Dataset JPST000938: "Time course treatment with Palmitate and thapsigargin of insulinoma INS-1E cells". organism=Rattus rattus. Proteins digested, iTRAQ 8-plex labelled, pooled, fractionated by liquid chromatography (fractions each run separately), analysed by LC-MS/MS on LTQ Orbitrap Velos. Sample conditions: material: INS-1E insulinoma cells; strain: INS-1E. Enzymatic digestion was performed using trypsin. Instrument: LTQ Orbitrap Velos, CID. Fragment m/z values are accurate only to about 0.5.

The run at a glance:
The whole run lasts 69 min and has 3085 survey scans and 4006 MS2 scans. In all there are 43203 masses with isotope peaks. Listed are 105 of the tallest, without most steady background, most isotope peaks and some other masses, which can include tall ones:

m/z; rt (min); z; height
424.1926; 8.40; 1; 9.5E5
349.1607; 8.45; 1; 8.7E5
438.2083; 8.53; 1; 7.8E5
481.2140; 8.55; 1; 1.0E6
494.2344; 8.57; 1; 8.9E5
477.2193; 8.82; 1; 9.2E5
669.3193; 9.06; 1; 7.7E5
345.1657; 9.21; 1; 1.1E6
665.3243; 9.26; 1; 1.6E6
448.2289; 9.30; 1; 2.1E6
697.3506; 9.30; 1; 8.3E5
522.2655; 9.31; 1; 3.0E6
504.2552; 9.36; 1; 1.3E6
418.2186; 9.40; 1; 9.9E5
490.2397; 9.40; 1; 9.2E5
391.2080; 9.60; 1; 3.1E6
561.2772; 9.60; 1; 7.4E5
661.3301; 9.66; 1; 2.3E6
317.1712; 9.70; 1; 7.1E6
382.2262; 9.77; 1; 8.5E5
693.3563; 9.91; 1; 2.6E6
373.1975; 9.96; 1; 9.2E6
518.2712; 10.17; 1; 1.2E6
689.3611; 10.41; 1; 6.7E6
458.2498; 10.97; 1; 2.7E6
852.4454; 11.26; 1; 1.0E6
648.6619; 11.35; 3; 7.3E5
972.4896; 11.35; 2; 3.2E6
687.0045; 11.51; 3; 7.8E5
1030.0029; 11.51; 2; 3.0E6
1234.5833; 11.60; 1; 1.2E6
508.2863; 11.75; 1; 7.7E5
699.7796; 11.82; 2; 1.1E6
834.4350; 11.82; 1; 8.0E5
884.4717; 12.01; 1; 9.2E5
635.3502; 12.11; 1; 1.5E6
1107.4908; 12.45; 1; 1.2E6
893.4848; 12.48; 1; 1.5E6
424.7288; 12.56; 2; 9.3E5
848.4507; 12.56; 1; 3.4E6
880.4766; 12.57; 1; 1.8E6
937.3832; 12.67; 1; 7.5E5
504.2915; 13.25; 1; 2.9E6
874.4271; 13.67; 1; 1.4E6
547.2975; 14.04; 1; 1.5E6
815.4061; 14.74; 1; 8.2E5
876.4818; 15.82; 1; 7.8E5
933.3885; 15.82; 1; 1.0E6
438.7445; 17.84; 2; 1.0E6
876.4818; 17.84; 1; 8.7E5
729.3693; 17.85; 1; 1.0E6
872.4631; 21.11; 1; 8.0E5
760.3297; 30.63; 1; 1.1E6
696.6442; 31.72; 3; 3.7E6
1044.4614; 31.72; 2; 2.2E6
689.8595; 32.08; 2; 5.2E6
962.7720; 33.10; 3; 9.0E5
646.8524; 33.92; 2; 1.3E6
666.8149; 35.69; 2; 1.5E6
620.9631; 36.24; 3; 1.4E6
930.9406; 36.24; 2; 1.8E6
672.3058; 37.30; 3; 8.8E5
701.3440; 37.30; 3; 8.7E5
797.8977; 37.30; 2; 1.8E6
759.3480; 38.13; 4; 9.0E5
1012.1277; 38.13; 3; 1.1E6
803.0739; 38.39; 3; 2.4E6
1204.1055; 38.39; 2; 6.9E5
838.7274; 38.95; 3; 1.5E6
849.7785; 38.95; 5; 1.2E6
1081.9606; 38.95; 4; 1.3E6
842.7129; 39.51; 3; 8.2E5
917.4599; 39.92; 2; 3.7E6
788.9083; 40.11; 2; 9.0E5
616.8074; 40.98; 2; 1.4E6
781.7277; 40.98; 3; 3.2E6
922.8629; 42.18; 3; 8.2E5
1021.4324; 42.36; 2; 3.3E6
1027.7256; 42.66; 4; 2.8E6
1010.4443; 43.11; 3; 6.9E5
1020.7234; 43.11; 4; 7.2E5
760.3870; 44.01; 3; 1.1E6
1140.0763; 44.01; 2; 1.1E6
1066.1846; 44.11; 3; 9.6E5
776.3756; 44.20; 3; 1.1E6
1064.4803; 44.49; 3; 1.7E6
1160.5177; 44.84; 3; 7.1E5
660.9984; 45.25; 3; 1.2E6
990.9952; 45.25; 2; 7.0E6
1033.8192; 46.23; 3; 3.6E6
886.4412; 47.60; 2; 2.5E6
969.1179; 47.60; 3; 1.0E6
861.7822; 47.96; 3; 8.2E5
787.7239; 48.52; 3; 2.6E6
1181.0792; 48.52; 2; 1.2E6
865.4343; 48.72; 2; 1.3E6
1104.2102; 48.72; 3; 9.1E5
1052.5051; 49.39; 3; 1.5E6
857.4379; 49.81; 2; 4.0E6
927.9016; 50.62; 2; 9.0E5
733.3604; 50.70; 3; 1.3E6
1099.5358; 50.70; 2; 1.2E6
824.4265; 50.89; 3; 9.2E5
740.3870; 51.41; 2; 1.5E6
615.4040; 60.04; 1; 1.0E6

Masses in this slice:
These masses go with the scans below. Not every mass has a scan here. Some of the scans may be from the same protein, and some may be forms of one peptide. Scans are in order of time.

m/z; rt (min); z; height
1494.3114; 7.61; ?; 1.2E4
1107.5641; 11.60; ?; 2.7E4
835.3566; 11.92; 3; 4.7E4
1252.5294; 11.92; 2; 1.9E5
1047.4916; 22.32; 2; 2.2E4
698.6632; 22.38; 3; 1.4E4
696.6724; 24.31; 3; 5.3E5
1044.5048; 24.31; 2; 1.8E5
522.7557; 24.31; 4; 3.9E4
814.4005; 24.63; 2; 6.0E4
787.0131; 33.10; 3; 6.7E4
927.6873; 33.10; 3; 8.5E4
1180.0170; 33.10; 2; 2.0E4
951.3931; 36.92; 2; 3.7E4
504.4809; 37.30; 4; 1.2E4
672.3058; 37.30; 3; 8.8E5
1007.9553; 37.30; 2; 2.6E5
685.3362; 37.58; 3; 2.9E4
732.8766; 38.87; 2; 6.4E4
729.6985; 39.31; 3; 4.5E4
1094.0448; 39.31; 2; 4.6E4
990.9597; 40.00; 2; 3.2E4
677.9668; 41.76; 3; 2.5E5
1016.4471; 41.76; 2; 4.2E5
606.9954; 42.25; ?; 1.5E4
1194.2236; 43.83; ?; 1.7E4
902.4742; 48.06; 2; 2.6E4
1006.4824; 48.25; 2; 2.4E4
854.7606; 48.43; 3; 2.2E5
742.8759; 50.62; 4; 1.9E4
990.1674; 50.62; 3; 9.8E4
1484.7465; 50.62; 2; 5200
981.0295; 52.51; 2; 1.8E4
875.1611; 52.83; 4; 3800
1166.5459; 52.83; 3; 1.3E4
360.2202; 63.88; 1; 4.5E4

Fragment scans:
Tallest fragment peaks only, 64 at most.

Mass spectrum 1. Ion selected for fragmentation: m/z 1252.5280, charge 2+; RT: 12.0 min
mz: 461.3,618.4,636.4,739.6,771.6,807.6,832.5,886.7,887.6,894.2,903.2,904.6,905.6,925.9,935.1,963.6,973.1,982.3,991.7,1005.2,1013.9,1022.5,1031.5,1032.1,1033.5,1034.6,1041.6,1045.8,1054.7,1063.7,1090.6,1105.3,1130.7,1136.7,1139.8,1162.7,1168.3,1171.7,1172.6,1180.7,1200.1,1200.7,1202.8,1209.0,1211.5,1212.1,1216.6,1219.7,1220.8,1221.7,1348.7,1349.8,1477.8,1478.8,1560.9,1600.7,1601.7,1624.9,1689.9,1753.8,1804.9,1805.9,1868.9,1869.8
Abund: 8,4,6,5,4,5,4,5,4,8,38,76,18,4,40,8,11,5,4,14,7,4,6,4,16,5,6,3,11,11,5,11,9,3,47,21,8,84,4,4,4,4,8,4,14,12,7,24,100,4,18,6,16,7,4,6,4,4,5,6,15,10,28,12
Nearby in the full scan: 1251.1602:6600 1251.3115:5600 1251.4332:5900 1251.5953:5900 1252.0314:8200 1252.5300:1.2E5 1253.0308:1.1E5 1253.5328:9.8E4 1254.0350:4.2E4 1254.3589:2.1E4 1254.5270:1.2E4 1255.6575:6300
First choice: (+304.21)-RSGPSDEGEEEM(+15.99)EDGTVTN(+0.98)GS
Confidence: fairly confident, 95%
From: Small nuclear ribonucleoprotein polypeptide A' (Snrpa1, A0A8I6AMZ5, Rattus norvegicus)
Peak labels:
- 461.3: b1 or y5-NH3
- 618.4: y7-H2O
- 636.4: y7
- 771.6: b5-H2O
- 886.7: b6-H2O
- 904.6: b6
- 905.6: b6 iso1
- 935.1: b14++
- 963.6: b15++
- 1033.5: b7
- 1034.6: b7 iso1
- 1054.7: b17-H2O++
- 1063.7: b17++
- 1090.6: b8
- 1162.7: b19-H2O++
- 1171.7: b19++
- 1200.1: b20++
- 1219.7: b9
- 1348.7: b10
- 1349.8: b10 iso1
- 1477.8: b11
- 1478.8: b11 iso1
- 1600.7: y15
- 1601.7: y15 iso1
- 1624.9: b12
- 1753.8: b13
- 1868.9: b14
- 1869.8: b14 iso1

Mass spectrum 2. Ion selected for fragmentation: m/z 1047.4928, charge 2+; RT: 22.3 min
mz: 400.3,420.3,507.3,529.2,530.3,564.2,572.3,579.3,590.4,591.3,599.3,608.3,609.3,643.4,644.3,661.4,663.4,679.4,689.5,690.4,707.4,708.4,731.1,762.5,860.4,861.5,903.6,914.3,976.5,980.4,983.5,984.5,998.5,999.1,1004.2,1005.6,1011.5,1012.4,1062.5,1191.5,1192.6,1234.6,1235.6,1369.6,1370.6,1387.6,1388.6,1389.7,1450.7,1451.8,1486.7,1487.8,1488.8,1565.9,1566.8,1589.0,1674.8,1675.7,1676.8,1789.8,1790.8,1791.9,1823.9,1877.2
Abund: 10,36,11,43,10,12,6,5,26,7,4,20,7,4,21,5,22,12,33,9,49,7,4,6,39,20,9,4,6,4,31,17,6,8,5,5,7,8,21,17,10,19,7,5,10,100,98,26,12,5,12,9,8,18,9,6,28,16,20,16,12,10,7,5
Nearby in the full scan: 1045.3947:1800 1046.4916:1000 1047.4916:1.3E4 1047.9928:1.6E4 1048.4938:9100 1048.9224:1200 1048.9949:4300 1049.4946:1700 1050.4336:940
First choice: (+304.21)-DSTVPVESDTDDEGAPR
Confidence: confident, 99%
From: 60S ribosomal export protein NMD3 (Nmd3, F6PUQ7, Rattus norvegicus)
Peak labels:
- 400.3: y4
- 420.3: b1
- 507.3: b2
- 529.2: y5
- 530.3: y5 iso1
- 590.4: b3-H2O
- 608.3: b3
- 609.3: b3 iso1
- 644.3: y6
- 679.4: a4
- 689.5: b4-H2O
- 690.4: b4-H2O iso1
- 707.4: b4
- 708.4: b4 iso1
- 860.4: y8
- 861.5: y8 iso1
- 903.6: b6
- 1062.5: y10
- 1191.5: y11
- 1192.6: y11 iso1
- 1234.6: b9
- 1235.6: b9 iso1
- 1369.6: y13-H2O
- 1370.6: y13-NH3
- 1387.6: y13
- 1388.6: y13 iso1
- 1450.7: b11
- 1451.8: b11 iso1
- 1486.7: y14
- 1487.8: y14 iso1
- 1565.9: b12
- 1566.8: b12 iso1
- 1674.8: y16
- 1675.7: y16 iso1
- 1676.8: b13-H2O

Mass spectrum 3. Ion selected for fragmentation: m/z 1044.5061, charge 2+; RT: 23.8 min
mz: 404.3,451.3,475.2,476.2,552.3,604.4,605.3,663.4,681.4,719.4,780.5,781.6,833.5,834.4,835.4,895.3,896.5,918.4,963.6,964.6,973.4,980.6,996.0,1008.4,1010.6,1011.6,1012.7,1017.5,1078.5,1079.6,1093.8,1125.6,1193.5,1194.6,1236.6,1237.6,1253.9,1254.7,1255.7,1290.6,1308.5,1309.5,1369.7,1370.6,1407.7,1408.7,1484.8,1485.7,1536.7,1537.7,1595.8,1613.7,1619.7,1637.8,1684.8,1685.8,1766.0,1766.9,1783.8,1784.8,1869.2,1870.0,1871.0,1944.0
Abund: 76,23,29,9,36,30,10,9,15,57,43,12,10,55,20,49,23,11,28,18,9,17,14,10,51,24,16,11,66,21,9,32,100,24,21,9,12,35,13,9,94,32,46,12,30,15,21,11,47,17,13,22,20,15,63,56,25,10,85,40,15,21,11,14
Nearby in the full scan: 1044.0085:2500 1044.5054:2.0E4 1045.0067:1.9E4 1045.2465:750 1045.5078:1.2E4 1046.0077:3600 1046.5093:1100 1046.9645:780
First choice: (+304.21)-VAEDDEDDDVETK(+304.21)
Confidence: confident, 99%
From: Prothymosin alpha (Ptma, P06302, Rattus norvegicus)
Peak labels:
- 404.3: b1
- 451.3: y1
- 475.2: b2
- 476.2: b2 iso1
- 552.3: y2
- 604.4: b3
- 605.3: b3 iso1
- 663.4: y3-H2O
- 681.4: y3
- 719.4: b4
- 780.5: y4
- 781.6: y4 iso1
- 834.4: b5
- 835.4: b5 iso1
- 895.3: y5
- 896.5: y5 iso1
- 963.6: b6
- 964.6: b6 iso1
- 1010.6: y6
- 1011.6: y6 iso1
- 1078.5: b7
- 1079.6: b7 iso1
- 1125.6: y7
- 1193.5: b8
- 1194.6: b8 iso1
- 1236.6: y8-H2O
- 1254.7: y8
- 1255.7: y8 iso1
- 1290.6: b9-H2O
- 1308.5: b9
- 1309.5: b9 iso1
- 1369.7: y9
- 1370.6: y9 iso1
- 1407.7: b10
- 1408.7: b10 iso1
- 1484.8: y10
- 1485.7: y10 iso1
- 1536.7: b11
- 1537.7: b11 iso1
- 1595.8: y11-H2O
- 1613.7: y11
- 1619.7: b12-H2O
- 1637.8: b12
- 1684.8: y12
- 1685.8: y12 iso1

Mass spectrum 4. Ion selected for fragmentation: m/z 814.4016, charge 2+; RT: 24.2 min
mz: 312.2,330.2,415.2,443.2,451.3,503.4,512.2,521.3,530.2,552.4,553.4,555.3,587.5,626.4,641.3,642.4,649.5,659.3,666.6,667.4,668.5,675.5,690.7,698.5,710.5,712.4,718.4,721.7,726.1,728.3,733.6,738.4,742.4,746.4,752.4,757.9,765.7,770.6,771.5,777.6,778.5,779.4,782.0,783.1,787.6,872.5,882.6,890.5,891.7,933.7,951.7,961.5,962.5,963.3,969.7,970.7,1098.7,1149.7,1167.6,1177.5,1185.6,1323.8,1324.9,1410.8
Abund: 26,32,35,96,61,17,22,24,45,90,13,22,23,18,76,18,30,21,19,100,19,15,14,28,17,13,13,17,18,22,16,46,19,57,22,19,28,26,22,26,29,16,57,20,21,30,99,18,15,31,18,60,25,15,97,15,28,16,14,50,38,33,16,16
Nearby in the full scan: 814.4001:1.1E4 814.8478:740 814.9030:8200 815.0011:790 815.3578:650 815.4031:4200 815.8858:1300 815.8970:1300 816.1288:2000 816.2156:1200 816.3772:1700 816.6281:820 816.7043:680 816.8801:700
First choice: (+42.01)-ATDISESSGADTK(+304.21)
Confidence: confident, 99%
From: Density-regulated protein (Denr, B0BNB2, Rattus norvegicus)
Peak labels:
- 312.2: b3-H2O
- 330.2: b3
- 415.2: a4
- 443.2: b4
- 451.3: y1
- 512.2: b5-H2O
- 530.2: b5
- 552.4: y2
- 553.4: y2 iso1
- 641.3: b6-H2O
- 642.4: b6-H2O iso1
- 659.3: b6
- 667.4: y3
- 668.5: y3 iso1
- 728.3: b7-H2O
- 738.4: y4
- 746.4: b7
- 757.9: y12++
- 778.5: y5-NH3
- 779.4: y5-NH3 iso1
- 872.5: b9-H2O
- 882.6: y6
- 890.5: b9
- 961.5: b10
- 962.5: b10 iso1
- 969.7: y7
- 970.7: y7 iso1
- 1098.7: y8
- 1167.6: y9-H2O
- 1177.5: b12
- 1185.6: y9

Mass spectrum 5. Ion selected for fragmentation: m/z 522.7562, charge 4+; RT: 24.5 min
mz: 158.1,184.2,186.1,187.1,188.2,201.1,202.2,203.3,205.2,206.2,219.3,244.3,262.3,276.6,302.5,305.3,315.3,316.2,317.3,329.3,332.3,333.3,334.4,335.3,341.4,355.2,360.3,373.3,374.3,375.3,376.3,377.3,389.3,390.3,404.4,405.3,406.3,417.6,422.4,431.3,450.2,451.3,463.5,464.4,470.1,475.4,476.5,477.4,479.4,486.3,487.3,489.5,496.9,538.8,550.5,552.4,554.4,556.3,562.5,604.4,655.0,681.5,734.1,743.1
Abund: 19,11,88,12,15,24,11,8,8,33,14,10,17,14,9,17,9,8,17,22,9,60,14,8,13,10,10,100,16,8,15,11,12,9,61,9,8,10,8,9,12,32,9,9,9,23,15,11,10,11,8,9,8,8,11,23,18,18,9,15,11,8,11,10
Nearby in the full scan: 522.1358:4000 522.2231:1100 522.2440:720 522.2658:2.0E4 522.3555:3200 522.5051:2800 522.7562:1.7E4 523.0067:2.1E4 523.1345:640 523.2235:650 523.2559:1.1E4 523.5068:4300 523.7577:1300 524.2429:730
Same neutral mass as scan 3, at another charge. The peaks in common include scan 3's b1, b2, b3, y1, y2 and y3.
First choice: (+304.21)-VAEDDEDDDVETK(+304.21)
Confidence: confident, 99%
From: Prothymosin alpha (Ptma, P06302, Rattus norvegicus)
Peak labels:
- 376.3: a1
- 404.4: b1
- 405.3: b1 iso1
- 451.3: y1
- 475.4: b2
- 496.9: y6-H2O++
- 552.4: y2
- 604.4: b3
- 655.0: b9++
- 681.5: y3
- 743.1: y10++

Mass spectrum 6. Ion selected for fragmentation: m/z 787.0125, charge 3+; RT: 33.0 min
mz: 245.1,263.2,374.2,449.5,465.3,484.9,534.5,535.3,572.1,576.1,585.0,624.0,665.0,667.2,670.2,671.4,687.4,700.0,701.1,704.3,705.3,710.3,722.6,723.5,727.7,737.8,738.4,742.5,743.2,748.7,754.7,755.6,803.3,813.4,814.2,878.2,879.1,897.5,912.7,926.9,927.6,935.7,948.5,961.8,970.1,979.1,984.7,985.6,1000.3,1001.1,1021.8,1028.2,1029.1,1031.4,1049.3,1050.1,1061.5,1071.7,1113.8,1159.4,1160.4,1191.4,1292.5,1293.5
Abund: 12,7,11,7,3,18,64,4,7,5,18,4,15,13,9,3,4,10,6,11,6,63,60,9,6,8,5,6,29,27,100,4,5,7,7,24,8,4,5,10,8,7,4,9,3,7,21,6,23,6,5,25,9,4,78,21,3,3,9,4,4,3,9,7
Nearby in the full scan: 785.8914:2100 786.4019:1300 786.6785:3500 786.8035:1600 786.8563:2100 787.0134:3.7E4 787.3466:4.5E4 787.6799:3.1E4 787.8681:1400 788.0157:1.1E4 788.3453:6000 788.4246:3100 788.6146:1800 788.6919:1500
First choice: (+304.21)-C(+57.02)K(+304.21)AVTC(+57.02)DIS(+79.97)EDEED
Confidence: confident, 98%
From: Choline-phosphate cytidylyltransferase A (Pcyt1a, P19836, Rattus norvegicus)
Peak labels:
- 245.1: y2-H2O
- 263.2: y2
- 374.2: y3-H2O
- 465.3: b1
- 484.9: b3++
- 534.5: b4++
- 585.0: b5++
- 665.0: b6++
- 722.6: b7++
- 754.7: parent-H3PO4+++
- 803.3: y6
- 813.4: b9-H3PO4++
- 878.2: b10-H3PO4++
- 897.5: b2
- 926.9: b10++
- 935.7: b11-H3PO4++
- 984.7: b11++
- 1000.3: b12-H3PO4++
- 1031.4: y8
- 1049.3: b12++
- 1113.8: b13++
- 1191.4: y9
- 1292.5: y10

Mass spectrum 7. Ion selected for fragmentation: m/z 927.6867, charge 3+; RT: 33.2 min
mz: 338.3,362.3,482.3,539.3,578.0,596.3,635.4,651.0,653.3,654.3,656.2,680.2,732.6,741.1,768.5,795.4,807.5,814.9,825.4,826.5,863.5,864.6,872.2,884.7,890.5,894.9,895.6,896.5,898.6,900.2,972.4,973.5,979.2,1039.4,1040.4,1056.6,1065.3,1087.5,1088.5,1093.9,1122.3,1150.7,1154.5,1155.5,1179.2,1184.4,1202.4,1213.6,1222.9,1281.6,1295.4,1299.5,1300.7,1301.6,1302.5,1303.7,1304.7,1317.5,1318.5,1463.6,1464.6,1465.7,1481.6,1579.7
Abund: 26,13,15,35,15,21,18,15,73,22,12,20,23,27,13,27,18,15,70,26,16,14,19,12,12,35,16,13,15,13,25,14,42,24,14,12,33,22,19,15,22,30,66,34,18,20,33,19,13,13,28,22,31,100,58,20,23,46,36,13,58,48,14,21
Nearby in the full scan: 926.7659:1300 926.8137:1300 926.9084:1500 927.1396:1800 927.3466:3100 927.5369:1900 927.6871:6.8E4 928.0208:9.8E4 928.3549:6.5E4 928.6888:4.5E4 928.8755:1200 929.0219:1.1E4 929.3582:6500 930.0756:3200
First choice: (+304.21)-GGM(+15.99)NDEDDFYDDDM(+15.99)GDGGGGSYR
Confidence: confident, 99%
From: Zinc finger CCCH-type containing 4 (Zc3h4, A0A8I6G746, Rattus norvegicus)
Peak labels:
- 338.3: y2
- 362.3: b1
- 482.3: y4
- 539.3: y5
- 596.3: y6
- 635.4: y7-H2O
- 653.3: y7
- 654.3: y7 iso1
- 680.2: b4
- 741.1: y14++
- 768.5: y8
- 795.4: b5
- 825.4: y9
- 826.5: y9 iso1
- 872.2: y16++
- 972.4: y10
- 973.5: y10 iso1
- 979.2: b14++
- 1039.4: b7
- 1040.4: b7 iso1
- 1065.3: b16++
- 1087.5: y11
- 1088.5: y11 iso1
- 1150.7: b19++
- 1154.5: b8
- 1155.5: b8 iso1
- 1179.2: b20++
- 1184.4: y12-H2O
- 1202.4: y12
- 1213.6: b21-H2O++
- 1299.5: y13-H2O
- 1301.6: b9
- 1302.5: b9 iso1
- 1317.5: y13
- 1318.5: y13 iso1
- 1464.6: b10
- 1465.7: b10 iso1
- 1579.7: b11

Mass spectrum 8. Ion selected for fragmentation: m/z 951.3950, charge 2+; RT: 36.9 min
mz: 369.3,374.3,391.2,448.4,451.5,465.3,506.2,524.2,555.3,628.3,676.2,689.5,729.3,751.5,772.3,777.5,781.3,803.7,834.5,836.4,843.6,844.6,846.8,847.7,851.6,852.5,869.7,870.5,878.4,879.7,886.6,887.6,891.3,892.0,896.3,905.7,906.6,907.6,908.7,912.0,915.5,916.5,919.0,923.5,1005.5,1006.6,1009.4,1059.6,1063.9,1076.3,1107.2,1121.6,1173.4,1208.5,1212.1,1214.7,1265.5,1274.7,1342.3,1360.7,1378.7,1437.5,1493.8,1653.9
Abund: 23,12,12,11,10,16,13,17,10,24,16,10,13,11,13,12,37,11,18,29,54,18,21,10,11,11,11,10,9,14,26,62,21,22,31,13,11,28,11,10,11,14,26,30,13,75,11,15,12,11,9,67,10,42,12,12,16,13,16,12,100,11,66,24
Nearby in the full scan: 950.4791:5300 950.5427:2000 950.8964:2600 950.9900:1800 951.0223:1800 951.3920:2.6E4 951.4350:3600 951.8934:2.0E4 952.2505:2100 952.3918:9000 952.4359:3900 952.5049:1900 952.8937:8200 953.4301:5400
First choice: (+304.21)-C(+57.02)YTNYDSGLDC(+57.02)ET
Confidence: confident, 99%
From: EEF1A lysine methyltransferase 1 (RGD1306762_predicted, A6KHC3, Rattus norvegicus)
Peak labels:
- 391.2: y3-H2O
- 465.3: b1
- 506.2: y4-H2O
- 524.2: y4
- 628.3: b2
- 676.2: y6-H2O
- 729.3: b3
- 781.3: y7
- 843.6: b4
- 844.6: b4 iso1
- 878.4: y8-H2O
- 896.3: y8
- 1006.6: b5
- 1059.6: y9
- 1121.6: b6
- 1173.4: y10
- 1208.5: b7
- 1265.5: b8
- 1274.7: y11
- 1360.7: b9-H2O
- 1378.7: b9
- 1437.5: y12
- 1493.8: b10
- 1653.9: b11

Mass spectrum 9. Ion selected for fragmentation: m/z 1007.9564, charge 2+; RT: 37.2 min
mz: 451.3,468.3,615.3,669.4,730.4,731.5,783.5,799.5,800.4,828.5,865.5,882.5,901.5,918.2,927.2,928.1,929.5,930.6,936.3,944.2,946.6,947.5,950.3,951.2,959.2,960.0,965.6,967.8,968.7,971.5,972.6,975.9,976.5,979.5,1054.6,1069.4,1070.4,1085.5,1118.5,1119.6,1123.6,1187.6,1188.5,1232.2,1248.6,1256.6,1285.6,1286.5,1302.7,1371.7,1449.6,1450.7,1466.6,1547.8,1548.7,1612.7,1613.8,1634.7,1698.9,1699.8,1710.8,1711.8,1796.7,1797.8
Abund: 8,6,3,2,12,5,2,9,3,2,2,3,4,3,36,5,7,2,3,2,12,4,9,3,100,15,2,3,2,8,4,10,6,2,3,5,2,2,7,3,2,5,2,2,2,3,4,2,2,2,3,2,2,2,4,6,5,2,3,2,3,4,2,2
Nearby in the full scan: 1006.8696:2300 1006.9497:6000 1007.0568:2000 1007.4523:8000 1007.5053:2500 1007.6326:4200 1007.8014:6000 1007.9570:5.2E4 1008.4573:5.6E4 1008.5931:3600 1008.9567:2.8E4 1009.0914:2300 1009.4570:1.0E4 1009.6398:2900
First choice: (+304.21)-YFDS(+79.97)GDYNM(+15.99)AK(+304.21)
Confidence: confident, 99%
From: cAMP-regulated phosphoprotein 19 (Arpp19, Q712U5, Rattus norvegicus) (or a close relative)
Peak labels:
- 451.3: y1
- 468.3: b1
- 615.3: b2
- 669.4: y3
- 730.4: b3
- 731.5: b3 iso1
- 783.5: y4
- 799.5: b4-H3PO4
- 800.4: b4-H3PO4 iso1
- 929.5: y5-NH3
- 930.6: y5-NH3 iso1
- 936.3: b5-H2O
- 946.6: y5
- 947.5: y5 iso1
- 959.2: parent-H3PO4++
- 971.5: b6-H3PO4
- 972.6: b6-H3PO4 iso1
- 1069.4: b6
- 1070.4: b6 iso1
- 1118.5: y7
- 1119.6: y7 iso1
- 1187.6: y8-H3PO4
- 1188.5: y8-H3PO4 iso1
- 1248.6: b8-H3PO4
- 1285.6: y8
- 1286.5: y8 iso1
- 1302.7: y9-H3PO4
- 1449.6: y10-H3PO4
- 1450.7: y10-H3PO4 iso1
- 1466.6: b10-H3PO4

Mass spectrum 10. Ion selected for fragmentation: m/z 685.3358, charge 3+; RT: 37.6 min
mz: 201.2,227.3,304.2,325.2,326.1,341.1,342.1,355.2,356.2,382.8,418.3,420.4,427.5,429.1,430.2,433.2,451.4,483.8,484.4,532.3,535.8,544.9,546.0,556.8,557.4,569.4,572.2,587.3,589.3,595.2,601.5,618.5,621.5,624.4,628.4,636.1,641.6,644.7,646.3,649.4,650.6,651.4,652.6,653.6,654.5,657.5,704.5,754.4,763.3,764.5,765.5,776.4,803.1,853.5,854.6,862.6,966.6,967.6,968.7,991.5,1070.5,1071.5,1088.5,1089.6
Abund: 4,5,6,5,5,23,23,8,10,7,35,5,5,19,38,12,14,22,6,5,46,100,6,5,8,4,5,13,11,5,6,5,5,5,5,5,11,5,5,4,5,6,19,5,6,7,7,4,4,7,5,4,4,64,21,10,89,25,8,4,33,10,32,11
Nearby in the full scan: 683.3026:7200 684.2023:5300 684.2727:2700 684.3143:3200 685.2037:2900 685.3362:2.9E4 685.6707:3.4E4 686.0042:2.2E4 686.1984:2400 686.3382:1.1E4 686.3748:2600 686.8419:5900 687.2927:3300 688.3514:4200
First choice: (+304.21)-DNFTAIPEGTN(+0.98)GVEER
Confidence: confident, 98%
From: Dihydropyrimidinase-related protein 3 (Dpysl3, Q62952, Rattus norvegicus)
Peak labels:
- 304.2: y2
- 420.4: b1
- 433.2: y3
- 532.3: y4
- 535.8: y10-H2O++
- 544.9: y10++
- 589.3: y5
- 601.5: y11++
- 704.5: y6
- 754.4: a4
- 764.5: b4-H2O
- 853.5: b5
- 854.6: b5 iso1
- 862.6: y8
- 966.6: b6
- 967.6: b6 iso1
- 991.5: y9
- 1088.5: y10
- 1089.6: y10 iso1

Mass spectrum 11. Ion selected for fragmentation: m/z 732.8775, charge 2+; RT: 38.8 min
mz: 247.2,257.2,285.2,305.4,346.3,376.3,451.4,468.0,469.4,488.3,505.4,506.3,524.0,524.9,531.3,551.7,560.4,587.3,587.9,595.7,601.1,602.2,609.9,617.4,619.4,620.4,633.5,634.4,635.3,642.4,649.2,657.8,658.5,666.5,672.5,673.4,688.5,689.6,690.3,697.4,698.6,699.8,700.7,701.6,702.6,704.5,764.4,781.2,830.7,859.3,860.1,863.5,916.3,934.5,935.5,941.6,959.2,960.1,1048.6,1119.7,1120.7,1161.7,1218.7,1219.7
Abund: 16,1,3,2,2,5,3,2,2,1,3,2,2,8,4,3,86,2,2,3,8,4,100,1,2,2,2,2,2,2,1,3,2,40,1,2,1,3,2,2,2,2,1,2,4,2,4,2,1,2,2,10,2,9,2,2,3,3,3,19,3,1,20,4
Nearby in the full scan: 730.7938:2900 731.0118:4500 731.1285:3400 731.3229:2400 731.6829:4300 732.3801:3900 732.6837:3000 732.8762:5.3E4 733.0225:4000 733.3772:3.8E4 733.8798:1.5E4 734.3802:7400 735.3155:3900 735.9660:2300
First choice: (+304.21)-AEGSDVANAVLD
Confidence: confident, 99%
From: Pyruvate kinase PKM (Pkm, P11980, Rattus norvegicus)
Peak labels:
- 247.2: y2
- 376.3: b1
- 505.4: b2
- 531.3: y5
- 701.6: y7
- 764.4: b5
- 863.5: b6
- 934.5: b7
- 935.5: b7 iso1
- 1048.6: b8
- 1119.7: b9
- 1120.7: b9 iso1
- 1218.7: b10
- 1219.7: b10 iso1

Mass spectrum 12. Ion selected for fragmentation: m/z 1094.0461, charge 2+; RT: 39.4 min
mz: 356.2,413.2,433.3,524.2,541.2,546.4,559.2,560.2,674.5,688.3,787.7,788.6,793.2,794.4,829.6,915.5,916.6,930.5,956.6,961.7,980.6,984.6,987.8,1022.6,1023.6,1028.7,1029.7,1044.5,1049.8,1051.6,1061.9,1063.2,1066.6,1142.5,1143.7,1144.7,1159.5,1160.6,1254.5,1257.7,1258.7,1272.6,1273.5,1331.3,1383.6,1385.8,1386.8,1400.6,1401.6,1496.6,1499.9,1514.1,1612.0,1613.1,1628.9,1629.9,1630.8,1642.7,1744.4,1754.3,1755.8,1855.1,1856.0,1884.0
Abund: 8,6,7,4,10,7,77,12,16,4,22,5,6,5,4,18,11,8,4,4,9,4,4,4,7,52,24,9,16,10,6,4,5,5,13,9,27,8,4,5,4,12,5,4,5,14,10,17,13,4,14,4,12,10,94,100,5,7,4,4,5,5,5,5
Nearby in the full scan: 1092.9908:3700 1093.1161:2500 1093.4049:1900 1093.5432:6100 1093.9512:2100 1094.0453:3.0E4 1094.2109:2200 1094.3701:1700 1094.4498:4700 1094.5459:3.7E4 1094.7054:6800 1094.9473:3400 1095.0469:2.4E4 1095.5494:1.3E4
First choice: (+304.21)-QLQIQIDNQNEPEEGQ
Confidence: confident, 99%
From: G protein-coupled receptor associated sorting protein 2 (Gprasp2, D4A542, Rattus norvegicus)
Peak labels:
- 433.3: b1
- 541.2: y5-H2O
- 546.4: b2
- 559.2: y5
- 560.2: y5 iso1
- 674.5: b3
- 688.3: y6
- 787.7: b4
- 788.6: b4 iso1
- 915.5: b5
- 916.6: b5 iso1
- 930.5: y8
- 1028.7: b6
- 1029.7: b6 iso1
- 1044.5: y9
- 1142.5: y10-NH3
- 1143.7: b7
- 1144.7: b7 iso1
- 1159.5: y10
- 1160.6: y10 iso1
- 1254.5: y11-H2O
- 1257.7: b8
- 1258.7: b8 iso1
- 1272.6: y11
- 1273.5: y11 iso1
- 1383.6: y12-NH3
- 1385.8: b9
- 1386.8: b9 iso1
- 1400.6: y12
- 1401.6: y12 iso1
- 1496.6: y13-NH3
- 1499.9: b10
- 1612.0: b11-NH3
- 1613.1: b11-NH3 iso1
- 1628.9: b11
- 1629.9: b11 iso1
- 1855.1: b13
- 1856.0: b13 iso1

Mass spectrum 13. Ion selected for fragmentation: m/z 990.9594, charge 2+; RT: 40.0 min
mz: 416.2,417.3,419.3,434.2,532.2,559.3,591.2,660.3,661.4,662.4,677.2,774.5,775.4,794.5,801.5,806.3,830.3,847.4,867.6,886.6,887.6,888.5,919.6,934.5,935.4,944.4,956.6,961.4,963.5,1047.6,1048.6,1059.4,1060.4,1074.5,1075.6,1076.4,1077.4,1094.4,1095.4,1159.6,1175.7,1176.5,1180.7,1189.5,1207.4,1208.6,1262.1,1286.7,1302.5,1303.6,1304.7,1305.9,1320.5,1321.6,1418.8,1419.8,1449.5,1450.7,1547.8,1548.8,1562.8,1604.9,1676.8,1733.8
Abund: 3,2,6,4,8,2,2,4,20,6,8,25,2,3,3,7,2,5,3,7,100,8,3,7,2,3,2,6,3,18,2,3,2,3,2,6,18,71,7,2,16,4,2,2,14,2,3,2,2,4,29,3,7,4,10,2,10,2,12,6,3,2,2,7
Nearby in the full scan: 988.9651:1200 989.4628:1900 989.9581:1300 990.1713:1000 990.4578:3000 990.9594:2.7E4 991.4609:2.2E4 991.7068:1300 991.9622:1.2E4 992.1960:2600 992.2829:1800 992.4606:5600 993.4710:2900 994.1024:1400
First choice: (+304.21)-NIELIC(+57.02)QENEGEND
Confidence: confident, 99%
From: Microtubule-associated protein RP/EB family member 1 (Mapre1, Q66HR2, Rattus norvegicus)
Peak labels:
- 416.2: y4-H2O
- 419.3: b1
- 434.2: y4
- 532.2: b2
- 660.3: y6-NH3
- 661.4: b3
- 662.4: b3 iso1
- 677.2: y6
- 774.5: b4
- 775.4: b4 iso1
- 806.3: y7
- 887.6: b5
- 888.5: b5 iso1
- 934.5: y8
- 935.4: y8 iso1
- 1047.6: b6
- 1048.6: b6 iso1
- 1076.4: y9-H2O
- 1077.4: y9-NH3
- 1094.4: y9
- 1095.4: y9 iso1
- 1175.7: b7
- 1176.5: b7 iso1
- 1189.5: y10-H2O
- 1207.4: y10
- 1208.6: y10 iso1
- 1286.7: b8-H2O
- 1302.5: y11-H2O
- 1304.7: b8
- 1320.5: y11
- 1321.6: y11 iso1
- 1418.8: b9
- 1419.8: b9 iso1
- 1449.5: y12
- 1547.8: b10
- 1548.8: b10 iso1
- 1562.8: y13
- 1604.9: b11
- 1733.8: b12

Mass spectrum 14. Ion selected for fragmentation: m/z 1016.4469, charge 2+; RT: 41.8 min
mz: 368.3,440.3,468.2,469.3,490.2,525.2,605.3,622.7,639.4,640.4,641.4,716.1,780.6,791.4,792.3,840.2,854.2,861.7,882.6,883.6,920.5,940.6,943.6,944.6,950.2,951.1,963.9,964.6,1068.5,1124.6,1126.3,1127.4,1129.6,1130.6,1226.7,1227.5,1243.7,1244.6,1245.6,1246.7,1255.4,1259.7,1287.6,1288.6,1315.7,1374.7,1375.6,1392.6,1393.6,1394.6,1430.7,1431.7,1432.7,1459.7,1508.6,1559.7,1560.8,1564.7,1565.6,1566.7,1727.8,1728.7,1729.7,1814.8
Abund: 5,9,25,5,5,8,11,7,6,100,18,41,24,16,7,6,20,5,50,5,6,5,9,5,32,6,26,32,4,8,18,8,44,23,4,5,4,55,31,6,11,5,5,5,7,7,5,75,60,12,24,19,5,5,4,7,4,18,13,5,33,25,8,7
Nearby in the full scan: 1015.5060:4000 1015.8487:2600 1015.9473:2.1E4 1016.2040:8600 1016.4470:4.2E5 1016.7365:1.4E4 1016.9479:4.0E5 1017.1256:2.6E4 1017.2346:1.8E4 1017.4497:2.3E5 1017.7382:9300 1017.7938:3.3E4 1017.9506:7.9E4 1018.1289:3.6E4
First choice: (+304.21)-YGDFRADDADEFGYS
Confidence: confident, 99%
From: Staphylococcal nuclease domain-containing protein 1 (Snd1, Q66X93, Rattus norvegicus)
Peak labels:
- 440.3: a1
- 468.2: b1
- 469.3: b1 iso1
- 525.2: b2
- 640.4: b3
- 641.4: b3 iso1
- 716.1: b10++
- 780.6: b11++
- 854.2: b12++
- 882.6: b13++
- 943.6: b5
- 944.6: b5 iso1
- 963.9: b14++
- 1129.6: b7
- 1130.6: b7 iso1
- 1226.7: b8-H2O
- 1244.6: b8
- 1287.6: a9
- 1315.7: b9
- 1374.7: y12-H2O
- 1392.6: y12
- 1393.6: y12 iso1
- 1430.7: b10
- 1431.7: b10 iso1
- 1559.7: b11
- 1560.8: b11 iso1
- 1564.7: y14
- 1565.6: y14 iso1

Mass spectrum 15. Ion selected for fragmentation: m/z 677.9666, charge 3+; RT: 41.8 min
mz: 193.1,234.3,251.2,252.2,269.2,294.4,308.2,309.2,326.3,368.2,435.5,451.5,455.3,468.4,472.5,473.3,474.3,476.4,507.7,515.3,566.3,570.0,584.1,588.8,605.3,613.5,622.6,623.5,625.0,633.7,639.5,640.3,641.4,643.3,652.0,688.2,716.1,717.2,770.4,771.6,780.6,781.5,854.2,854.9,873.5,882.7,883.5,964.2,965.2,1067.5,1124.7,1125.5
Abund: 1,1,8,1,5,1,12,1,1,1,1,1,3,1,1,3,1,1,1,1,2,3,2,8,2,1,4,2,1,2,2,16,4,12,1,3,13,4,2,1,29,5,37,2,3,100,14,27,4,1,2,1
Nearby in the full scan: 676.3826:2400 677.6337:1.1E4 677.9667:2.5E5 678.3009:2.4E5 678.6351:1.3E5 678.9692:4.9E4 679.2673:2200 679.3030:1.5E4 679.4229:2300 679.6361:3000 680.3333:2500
Same neutral mass as scan 14, in a different charge state and at about the same time. The peaks in common include that scan's b3, b10++, b11++, b12++, b13++ and b14++.
First choice: (+304.21)-YGDFRADDADEFGYS
Confidence: confident, 99%
From: Staphylococcal nuclease domain-containing protein 1 (Snd1, Q66X93, Rattus norvegicus)
Peak labels:
- 251.2: y2-H2O
- 269.2: y2
- 308.2: y3-H2O
- 455.3: y4-H2O
- 473.3: y4
- 474.3: y4 iso1
- 640.3: b3
- 641.4: b3 iso1
- 716.1: b10++
- 780.6: b11++
- 854.2: b12++
- 873.5: b13-H2O++
- 882.7: b13++
- 964.2: b14++

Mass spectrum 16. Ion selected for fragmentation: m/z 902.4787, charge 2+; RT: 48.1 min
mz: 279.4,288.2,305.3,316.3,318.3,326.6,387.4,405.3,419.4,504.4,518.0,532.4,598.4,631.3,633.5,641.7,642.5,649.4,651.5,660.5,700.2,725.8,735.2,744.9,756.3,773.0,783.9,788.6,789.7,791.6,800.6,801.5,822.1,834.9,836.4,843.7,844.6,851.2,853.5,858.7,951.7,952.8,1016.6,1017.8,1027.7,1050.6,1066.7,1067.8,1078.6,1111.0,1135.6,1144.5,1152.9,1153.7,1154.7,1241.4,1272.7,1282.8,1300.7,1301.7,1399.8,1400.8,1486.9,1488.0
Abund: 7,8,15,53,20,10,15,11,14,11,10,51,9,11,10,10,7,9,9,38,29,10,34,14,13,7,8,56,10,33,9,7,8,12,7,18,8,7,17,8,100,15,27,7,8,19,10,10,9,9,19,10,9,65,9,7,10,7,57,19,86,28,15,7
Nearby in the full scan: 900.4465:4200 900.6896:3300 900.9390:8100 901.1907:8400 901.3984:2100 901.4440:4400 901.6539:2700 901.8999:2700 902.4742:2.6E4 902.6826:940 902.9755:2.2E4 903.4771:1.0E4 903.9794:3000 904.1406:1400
First choice: (+304.21)-NIQQYN(+0.98)SFVSLSV
Confidence: confident, 98%
From: cAMP-dependent protein kinase type I-alpha regulatory subunit (Prkar1a, P09456, Rattus norvegicus)
Peak labels:
- 318.3: y3
- 387.4: y4-H2O
- 405.3: y4
- 419.4: b1
- 504.4: y5 or a2
- 532.4: b2
- 633.5: y6-H2O
- 651.5: y6
- 660.5: b3
- 788.6: b4
- 789.7: b4 iso1
- 836.4: y8-NH3
- 853.5: y8
- 951.7: b5
- 952.8: b5 iso1
- 1016.6: y9
- 1017.8: y9 iso1
- 1066.7: b6
- 1135.6: b7-H2O
- 1144.5: y10
- 1153.7: b7
- 1154.7: b7 iso1
- 1272.7: y11
- 1282.8: b8-H2O
- 1300.7: b8
- 1301.7: b8 iso1
- 1399.8: b9
- 1400.8: b9 iso1
- 1486.9: b10
- 1488.0: b10 iso1

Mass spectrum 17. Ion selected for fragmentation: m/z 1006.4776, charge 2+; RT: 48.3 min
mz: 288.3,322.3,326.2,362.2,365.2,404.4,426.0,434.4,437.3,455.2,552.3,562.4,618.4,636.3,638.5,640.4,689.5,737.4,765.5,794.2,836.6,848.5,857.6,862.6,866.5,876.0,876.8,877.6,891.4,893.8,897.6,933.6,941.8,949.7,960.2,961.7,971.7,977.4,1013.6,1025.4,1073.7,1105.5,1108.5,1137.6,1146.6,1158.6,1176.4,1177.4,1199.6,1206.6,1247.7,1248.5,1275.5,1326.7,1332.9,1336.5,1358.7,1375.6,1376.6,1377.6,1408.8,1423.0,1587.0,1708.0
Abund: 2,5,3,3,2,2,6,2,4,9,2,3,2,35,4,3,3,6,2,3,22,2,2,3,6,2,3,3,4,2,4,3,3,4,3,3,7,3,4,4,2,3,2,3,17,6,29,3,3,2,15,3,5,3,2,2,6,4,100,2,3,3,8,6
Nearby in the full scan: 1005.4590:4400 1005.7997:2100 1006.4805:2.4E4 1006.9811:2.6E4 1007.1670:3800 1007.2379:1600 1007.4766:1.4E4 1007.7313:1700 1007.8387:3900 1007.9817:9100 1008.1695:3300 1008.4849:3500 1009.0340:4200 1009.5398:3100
First choice: (+304.21)-GFEVVYM(+15.99)TEPIDEY
Confidence: confident, 99%
From: Heat shock protein HSP 90-beta (Hsp90ab1, P34058, Rattus norvegicus)
Peak labels:
- 362.2: b1
- 426.0: y3
- 618.4: y5-H2O
- 636.3: y5
- 638.5: b3
- 737.4: b4
- 765.5: y6
- 836.6: b5
- 848.5: y7-H2O
- 866.5: y7
- 971.7: a6
- 1013.6: y8
- 1146.6: b7
- 1158.6: y9-H2O
- 1176.4: y9
- 1177.4: y9 iso1
- 1247.7: b8
- 1275.5: y10
- 1358.7: b9-H2O
- 1376.6: b9
- 1377.6: b9 iso1
- 1587.0: b11

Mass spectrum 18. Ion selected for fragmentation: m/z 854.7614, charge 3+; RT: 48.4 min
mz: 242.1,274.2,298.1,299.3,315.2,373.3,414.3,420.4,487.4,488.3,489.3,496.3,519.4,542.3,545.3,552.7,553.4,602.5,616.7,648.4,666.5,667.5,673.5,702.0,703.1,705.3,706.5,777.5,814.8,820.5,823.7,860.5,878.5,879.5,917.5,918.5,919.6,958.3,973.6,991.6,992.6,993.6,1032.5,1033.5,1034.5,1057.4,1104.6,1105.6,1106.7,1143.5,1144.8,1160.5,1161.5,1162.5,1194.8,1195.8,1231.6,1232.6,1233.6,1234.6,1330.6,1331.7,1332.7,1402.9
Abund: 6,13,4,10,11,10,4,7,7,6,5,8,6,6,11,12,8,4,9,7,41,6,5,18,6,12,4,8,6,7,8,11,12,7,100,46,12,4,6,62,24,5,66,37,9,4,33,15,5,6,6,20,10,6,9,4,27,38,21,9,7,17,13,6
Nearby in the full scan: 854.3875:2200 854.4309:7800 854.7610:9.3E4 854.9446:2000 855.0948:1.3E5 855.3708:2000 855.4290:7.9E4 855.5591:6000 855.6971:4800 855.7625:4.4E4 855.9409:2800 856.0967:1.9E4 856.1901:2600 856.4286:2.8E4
First choice: (+304.21)-DVEETLLQVAQDPDC(+57.02)GDVVR
Confidence: confident, 99%
From: Phosphatidate cytidylyltransferase, mitochondrial (Tamm41, D3ZKT0, Rattus norvegicus)
Peak labels:
- 274.2: y2
- 373.3: y3
- 420.4: b1
- 519.4: b2
- 545.3: y5
- 648.4: b3
- 702.0: b10++
- 705.3: y6
- 706.5: y6 iso1
- 820.5: y7
- 823.7: b12++
- 860.5: b5-H2O
- 878.5: b5
- 879.5: b5 iso1
- 917.5: y8
- 918.5: y8 iso1
- 958.3: y17++
- 973.6: b6-H2O
- 991.6: b6
- 992.6: b6 iso1
- 1032.5: y9
- 1033.5: y9 iso1
- 1104.6: b7
- 1105.6: b7 iso1
- 1143.5: y10-NH3
- 1160.5: y10
- 1161.5: y10 iso1
- 1194.8: b19++
- 1231.6: y11
- 1232.6: b8
- 1233.6: b8 iso1
- 1330.6: y12
- 1331.7: b9
- 1332.7: b9 iso1
- 1402.9: b10

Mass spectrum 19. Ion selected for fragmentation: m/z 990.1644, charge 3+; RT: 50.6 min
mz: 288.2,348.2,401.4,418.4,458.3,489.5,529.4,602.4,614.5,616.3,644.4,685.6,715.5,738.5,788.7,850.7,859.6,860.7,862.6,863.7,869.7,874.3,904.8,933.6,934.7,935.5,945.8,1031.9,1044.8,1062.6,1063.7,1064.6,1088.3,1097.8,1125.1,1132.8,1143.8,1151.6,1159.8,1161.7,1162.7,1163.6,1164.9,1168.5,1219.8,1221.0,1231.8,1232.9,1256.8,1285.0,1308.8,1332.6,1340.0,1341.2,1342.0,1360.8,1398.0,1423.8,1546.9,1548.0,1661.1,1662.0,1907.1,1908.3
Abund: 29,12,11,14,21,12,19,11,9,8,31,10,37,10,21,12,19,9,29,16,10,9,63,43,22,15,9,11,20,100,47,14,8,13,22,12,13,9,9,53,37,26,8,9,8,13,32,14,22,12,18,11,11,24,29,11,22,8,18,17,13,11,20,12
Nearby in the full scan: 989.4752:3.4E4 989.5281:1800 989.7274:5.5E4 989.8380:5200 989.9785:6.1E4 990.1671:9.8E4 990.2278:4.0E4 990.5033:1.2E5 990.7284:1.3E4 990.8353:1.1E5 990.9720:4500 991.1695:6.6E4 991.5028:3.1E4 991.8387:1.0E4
First choice: (+304.21)-LALADAGDTVEDANFVEAM(+15.99)ADAGILR
Confidence: confident, 99%
From: Leucine--tRNA ligase, cytoplasmic (Lars1, Q5PPJ6, Rattus norvegicus)
Peak labels:
- 288.2: y2
- 401.4: y3
- 418.4: b1
- 458.3: y4
- 489.5: b2
- 529.4: y5
- 602.4: b3
- 644.4: y6
- 715.5: y7
- 738.5: y14-H2O++ or b12++
- 788.7: b5
- 859.6: b6
- 860.7: b6 iso1
- 862.6: y8
- 863.7: y8 iso1
- 869.7: y16++
- 904.8: b15++
- 933.6: y9
- 934.7: y9 iso1
- 1062.6: y10
- 1063.7: y10 iso1
- 1132.8: b9
- 1161.7: y11
- 1162.7: y11 iso1
- 1221.0: b21++
- 1231.8: b10
- 1232.9: b10 iso1
- 1285.0: b23++
- 1308.8: y12
- 1341.2: b24++
- 1360.8: b11
- 1398.0: b25++
- 1546.9: b13
- 1548.0: b13 iso1
- 1907.1: b16
- 1908.3: b16 iso1

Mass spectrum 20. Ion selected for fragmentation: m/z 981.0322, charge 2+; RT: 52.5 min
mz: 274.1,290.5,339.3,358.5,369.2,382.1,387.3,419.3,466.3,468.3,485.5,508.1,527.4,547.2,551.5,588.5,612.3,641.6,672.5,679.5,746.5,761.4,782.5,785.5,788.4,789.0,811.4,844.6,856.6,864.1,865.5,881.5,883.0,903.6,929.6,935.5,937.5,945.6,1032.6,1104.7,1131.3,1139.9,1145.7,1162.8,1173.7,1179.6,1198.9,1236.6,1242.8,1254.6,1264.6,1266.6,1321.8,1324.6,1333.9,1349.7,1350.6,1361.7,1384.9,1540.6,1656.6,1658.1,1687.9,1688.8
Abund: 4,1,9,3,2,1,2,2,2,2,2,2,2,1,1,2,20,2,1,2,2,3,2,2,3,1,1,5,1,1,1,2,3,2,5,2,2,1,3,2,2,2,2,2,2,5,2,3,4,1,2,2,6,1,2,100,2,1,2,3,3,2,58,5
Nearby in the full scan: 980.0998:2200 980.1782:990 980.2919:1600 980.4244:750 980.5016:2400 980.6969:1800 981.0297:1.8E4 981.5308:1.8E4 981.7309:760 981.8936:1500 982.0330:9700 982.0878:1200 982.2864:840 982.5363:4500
First choice: (+304.21)-DGVLVDEFGLPQIPAS
Confidence: confident, 99%
From: Charged multivesicular body protein 5 (Chmp5, Q4QQV8, Rattus norvegicus)
Peak labels:
- 274.1: y3
- 612.3: y6
- 782.5: y8
- 788.4: b5
- 929.6: y9
- 1032.6: b7
- 1179.6: b8
- 1236.6: b9
- 1321.8: a10
- 1349.7: b10
- 1350.6: b10 iso1
- 1687.9: b13
- 1688.8: b13 iso1

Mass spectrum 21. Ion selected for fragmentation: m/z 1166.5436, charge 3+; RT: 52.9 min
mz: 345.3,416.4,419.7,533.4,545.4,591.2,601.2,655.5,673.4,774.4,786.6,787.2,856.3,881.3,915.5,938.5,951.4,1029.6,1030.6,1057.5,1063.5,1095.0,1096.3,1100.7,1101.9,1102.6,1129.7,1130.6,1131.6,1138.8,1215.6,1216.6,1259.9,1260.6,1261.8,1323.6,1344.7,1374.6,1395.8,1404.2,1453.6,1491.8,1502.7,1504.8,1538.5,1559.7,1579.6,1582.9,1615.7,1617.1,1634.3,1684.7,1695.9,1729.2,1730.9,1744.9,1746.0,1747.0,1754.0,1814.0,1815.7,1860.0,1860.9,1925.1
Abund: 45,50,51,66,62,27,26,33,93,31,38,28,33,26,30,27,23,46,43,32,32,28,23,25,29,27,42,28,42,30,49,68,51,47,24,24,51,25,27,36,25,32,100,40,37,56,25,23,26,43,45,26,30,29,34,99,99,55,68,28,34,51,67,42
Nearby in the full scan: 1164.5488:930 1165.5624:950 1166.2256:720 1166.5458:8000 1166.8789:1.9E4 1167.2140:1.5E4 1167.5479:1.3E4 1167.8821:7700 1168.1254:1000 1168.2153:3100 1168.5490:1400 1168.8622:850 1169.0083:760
First choice: (+304.21)-IDQIEDLQDQLEDM(+15.99)M(+15.99)EDANEIQEALGR
Confidence: confident, 99%
From: Charged multivesicular body protein 5 (Chmp5, Q4QQV8, Rattus norvegicus)
Peak labels:
- 345.3: y3
- 416.4: y4
- 533.4: b2
- 545.4: y5
- 673.4: y6
- 774.4: b4
- 786.6: y7
- 915.5: y8
- 1029.6: y9
- 1100.7: y10
- 1131.6: b7
- 1215.6: y11
- 1259.9: b8
- 1344.7: y12
- 1404.2: b21-H2O++
- 1491.8: y13
- 1502.7: b10
- 1744.9: b12
- 1746.0: b12 iso1
- 1860.0: b13
- 1860.9: b13 iso1

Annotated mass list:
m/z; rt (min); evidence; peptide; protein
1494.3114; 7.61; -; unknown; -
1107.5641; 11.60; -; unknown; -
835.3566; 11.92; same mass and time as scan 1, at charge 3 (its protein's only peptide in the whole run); (+304.21)-RSGPSDEGEEEM(+15.99)EDGTVTN(+0.98)GS; Snrpa1 (rests on one peptide)
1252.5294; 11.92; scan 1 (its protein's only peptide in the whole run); (+304.21)-RSGPSDEGEEEM(+15.99)EDGTVTN(+0.98)GS; Snrpa1 (rests on one peptide)
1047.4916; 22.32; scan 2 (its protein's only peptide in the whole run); (+304.21)-DSTVPVESDTDDEGAPR; Nmd3 (rests on one peptide)
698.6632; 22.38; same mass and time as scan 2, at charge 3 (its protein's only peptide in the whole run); (+304.21)-DSTVPVESDTDDEGAPR; Nmd3 (rests on one peptide)
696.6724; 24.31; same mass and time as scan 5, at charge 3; (+304.21)-VAEDDEDDDVETK(+304.21); Ptma
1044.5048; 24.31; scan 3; (+304.21)-VAEDDEDDDVETK(+304.21); Ptma
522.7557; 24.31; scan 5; (+304.21)-VAEDDEDDDVETK(+304.21); Ptma
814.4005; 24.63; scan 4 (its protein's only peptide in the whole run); (+42.01)-ATDISESSGADTK(+304.21); Denr (rests on one peptide)
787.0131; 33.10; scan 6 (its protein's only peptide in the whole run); (+304.21)-C(+57.02)K(+304.21)AVTC(+57.02)DIS(+79.97)EDEED; Pcyt1a (rests on one peptide)
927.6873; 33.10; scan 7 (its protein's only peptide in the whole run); (+304.21)-GGM(+15.99)NDEDDFYDDDM(+15.99)GDGGGGSYR; Zc3h4 (rests on one peptide)
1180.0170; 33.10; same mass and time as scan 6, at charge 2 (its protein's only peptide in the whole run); (+304.21)-C(+57.02)K(+304.21)AVTC(+57.02)DIS(+79.97)EDEED; Pcyt1a (rests on one peptide)
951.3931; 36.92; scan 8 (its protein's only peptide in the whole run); (+304.21)-C(+57.02)YTNYDSGLDC(+57.02)ET; EEF1A lysine methyltransferase 1 (A6KHC3) (rests on one peptide)
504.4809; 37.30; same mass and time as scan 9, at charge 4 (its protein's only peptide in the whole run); (+304.21)-YFDS(+79.97)GDYNM(+15.99)AK(+304.21); Arpp19 (or a close relative) (rests on one peptide)
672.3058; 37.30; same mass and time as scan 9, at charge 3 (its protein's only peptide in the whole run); (+304.21)-YFDS(+79.97)GDYNM(+15.99)AK(+304.21); Arpp19 (or a close relative) (rests on one peptide)
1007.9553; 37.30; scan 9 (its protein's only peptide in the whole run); (+304.21)-YFDS(+79.97)GDYNM(+15.99)AK(+304.21); Arpp19 (or a close relative) (rests on one peptide)
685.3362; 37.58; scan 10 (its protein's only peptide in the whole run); (+304.21)-DNFTAIPEGTN(+0.98)GVEER; Dpysl3 (rests on one peptide)
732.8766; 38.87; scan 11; (+304.21)-AEGSDVANAVLD; Pkm
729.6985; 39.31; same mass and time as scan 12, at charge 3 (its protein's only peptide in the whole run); (+304.21)-QLQIQIDNQNEPEEGQ; Gprasp2 (rests on one peptide)
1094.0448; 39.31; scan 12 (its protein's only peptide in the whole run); (+304.21)-QLQIQIDNQNEPEEGQ; Gprasp2 (rests on one peptide)
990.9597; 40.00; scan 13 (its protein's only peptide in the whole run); (+304.21)-NIELIC(+57.02)QENEGEND; Mapre1 (rests on one peptide)
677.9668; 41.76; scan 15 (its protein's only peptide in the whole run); (+304.21)-YGDFRADDADEFGYS; Snd1 (rests on one peptide)
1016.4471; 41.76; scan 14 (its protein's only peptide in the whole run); (+304.21)-YGDFRADDADEFGYS; Snd1 (rests on one peptide)
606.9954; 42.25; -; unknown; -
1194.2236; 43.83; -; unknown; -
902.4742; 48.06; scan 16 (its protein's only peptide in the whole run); (+304.21)-NIQQYN(+0.98)SFVSLSV; Prkar1a (rests on one peptide)
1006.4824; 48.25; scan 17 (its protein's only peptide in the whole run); (+304.21)-GFEVVYM(+15.99)TEPIDEY; Hsp90ab1 (rests on one peptide)
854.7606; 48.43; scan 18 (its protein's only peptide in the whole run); (+304.21)-DVEETLLQVAQDPDC(+57.02)GDVVR; Tamm41 (rests on one peptide)
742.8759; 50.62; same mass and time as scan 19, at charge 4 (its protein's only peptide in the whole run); (+304.21)-LALADAGDTVEDANFVEAM(+15.99)ADAGILR; Lars1 (rests on one peptide)
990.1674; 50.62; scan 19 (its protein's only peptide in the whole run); (+304.21)-LALADAGDTVEDANFVEAM(+15.99)ADAGILR; Lars1 (rests on one peptide)
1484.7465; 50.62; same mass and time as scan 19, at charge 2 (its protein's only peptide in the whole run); (+304.21)-LALADAGDTVEDANFVEAM(+15.99)ADAGILR; Lars1 (rests on one peptide)
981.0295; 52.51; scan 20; (+304.21)-DGVLVDEFGLPQIPAS; Chmp5
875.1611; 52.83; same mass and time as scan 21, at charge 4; (+304.21)-IDQIEDLQDQLEDM(+15.99)M(+15.99)EDANEIQEALGR; Chmp5
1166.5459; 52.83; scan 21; (+304.21)-IDQIEDLQDQLEDM(+15.99)M(+15.99)EDANEIQEALGR; Chmp5
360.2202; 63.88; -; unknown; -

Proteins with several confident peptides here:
- Scans 20 and 21: 2 peptides of Charged multivesicular body protein 5 (Chmp5, Q4QQV8, Rattus norvegicus). These scans cover residues 125-151 and 204-219 of its 219 residues.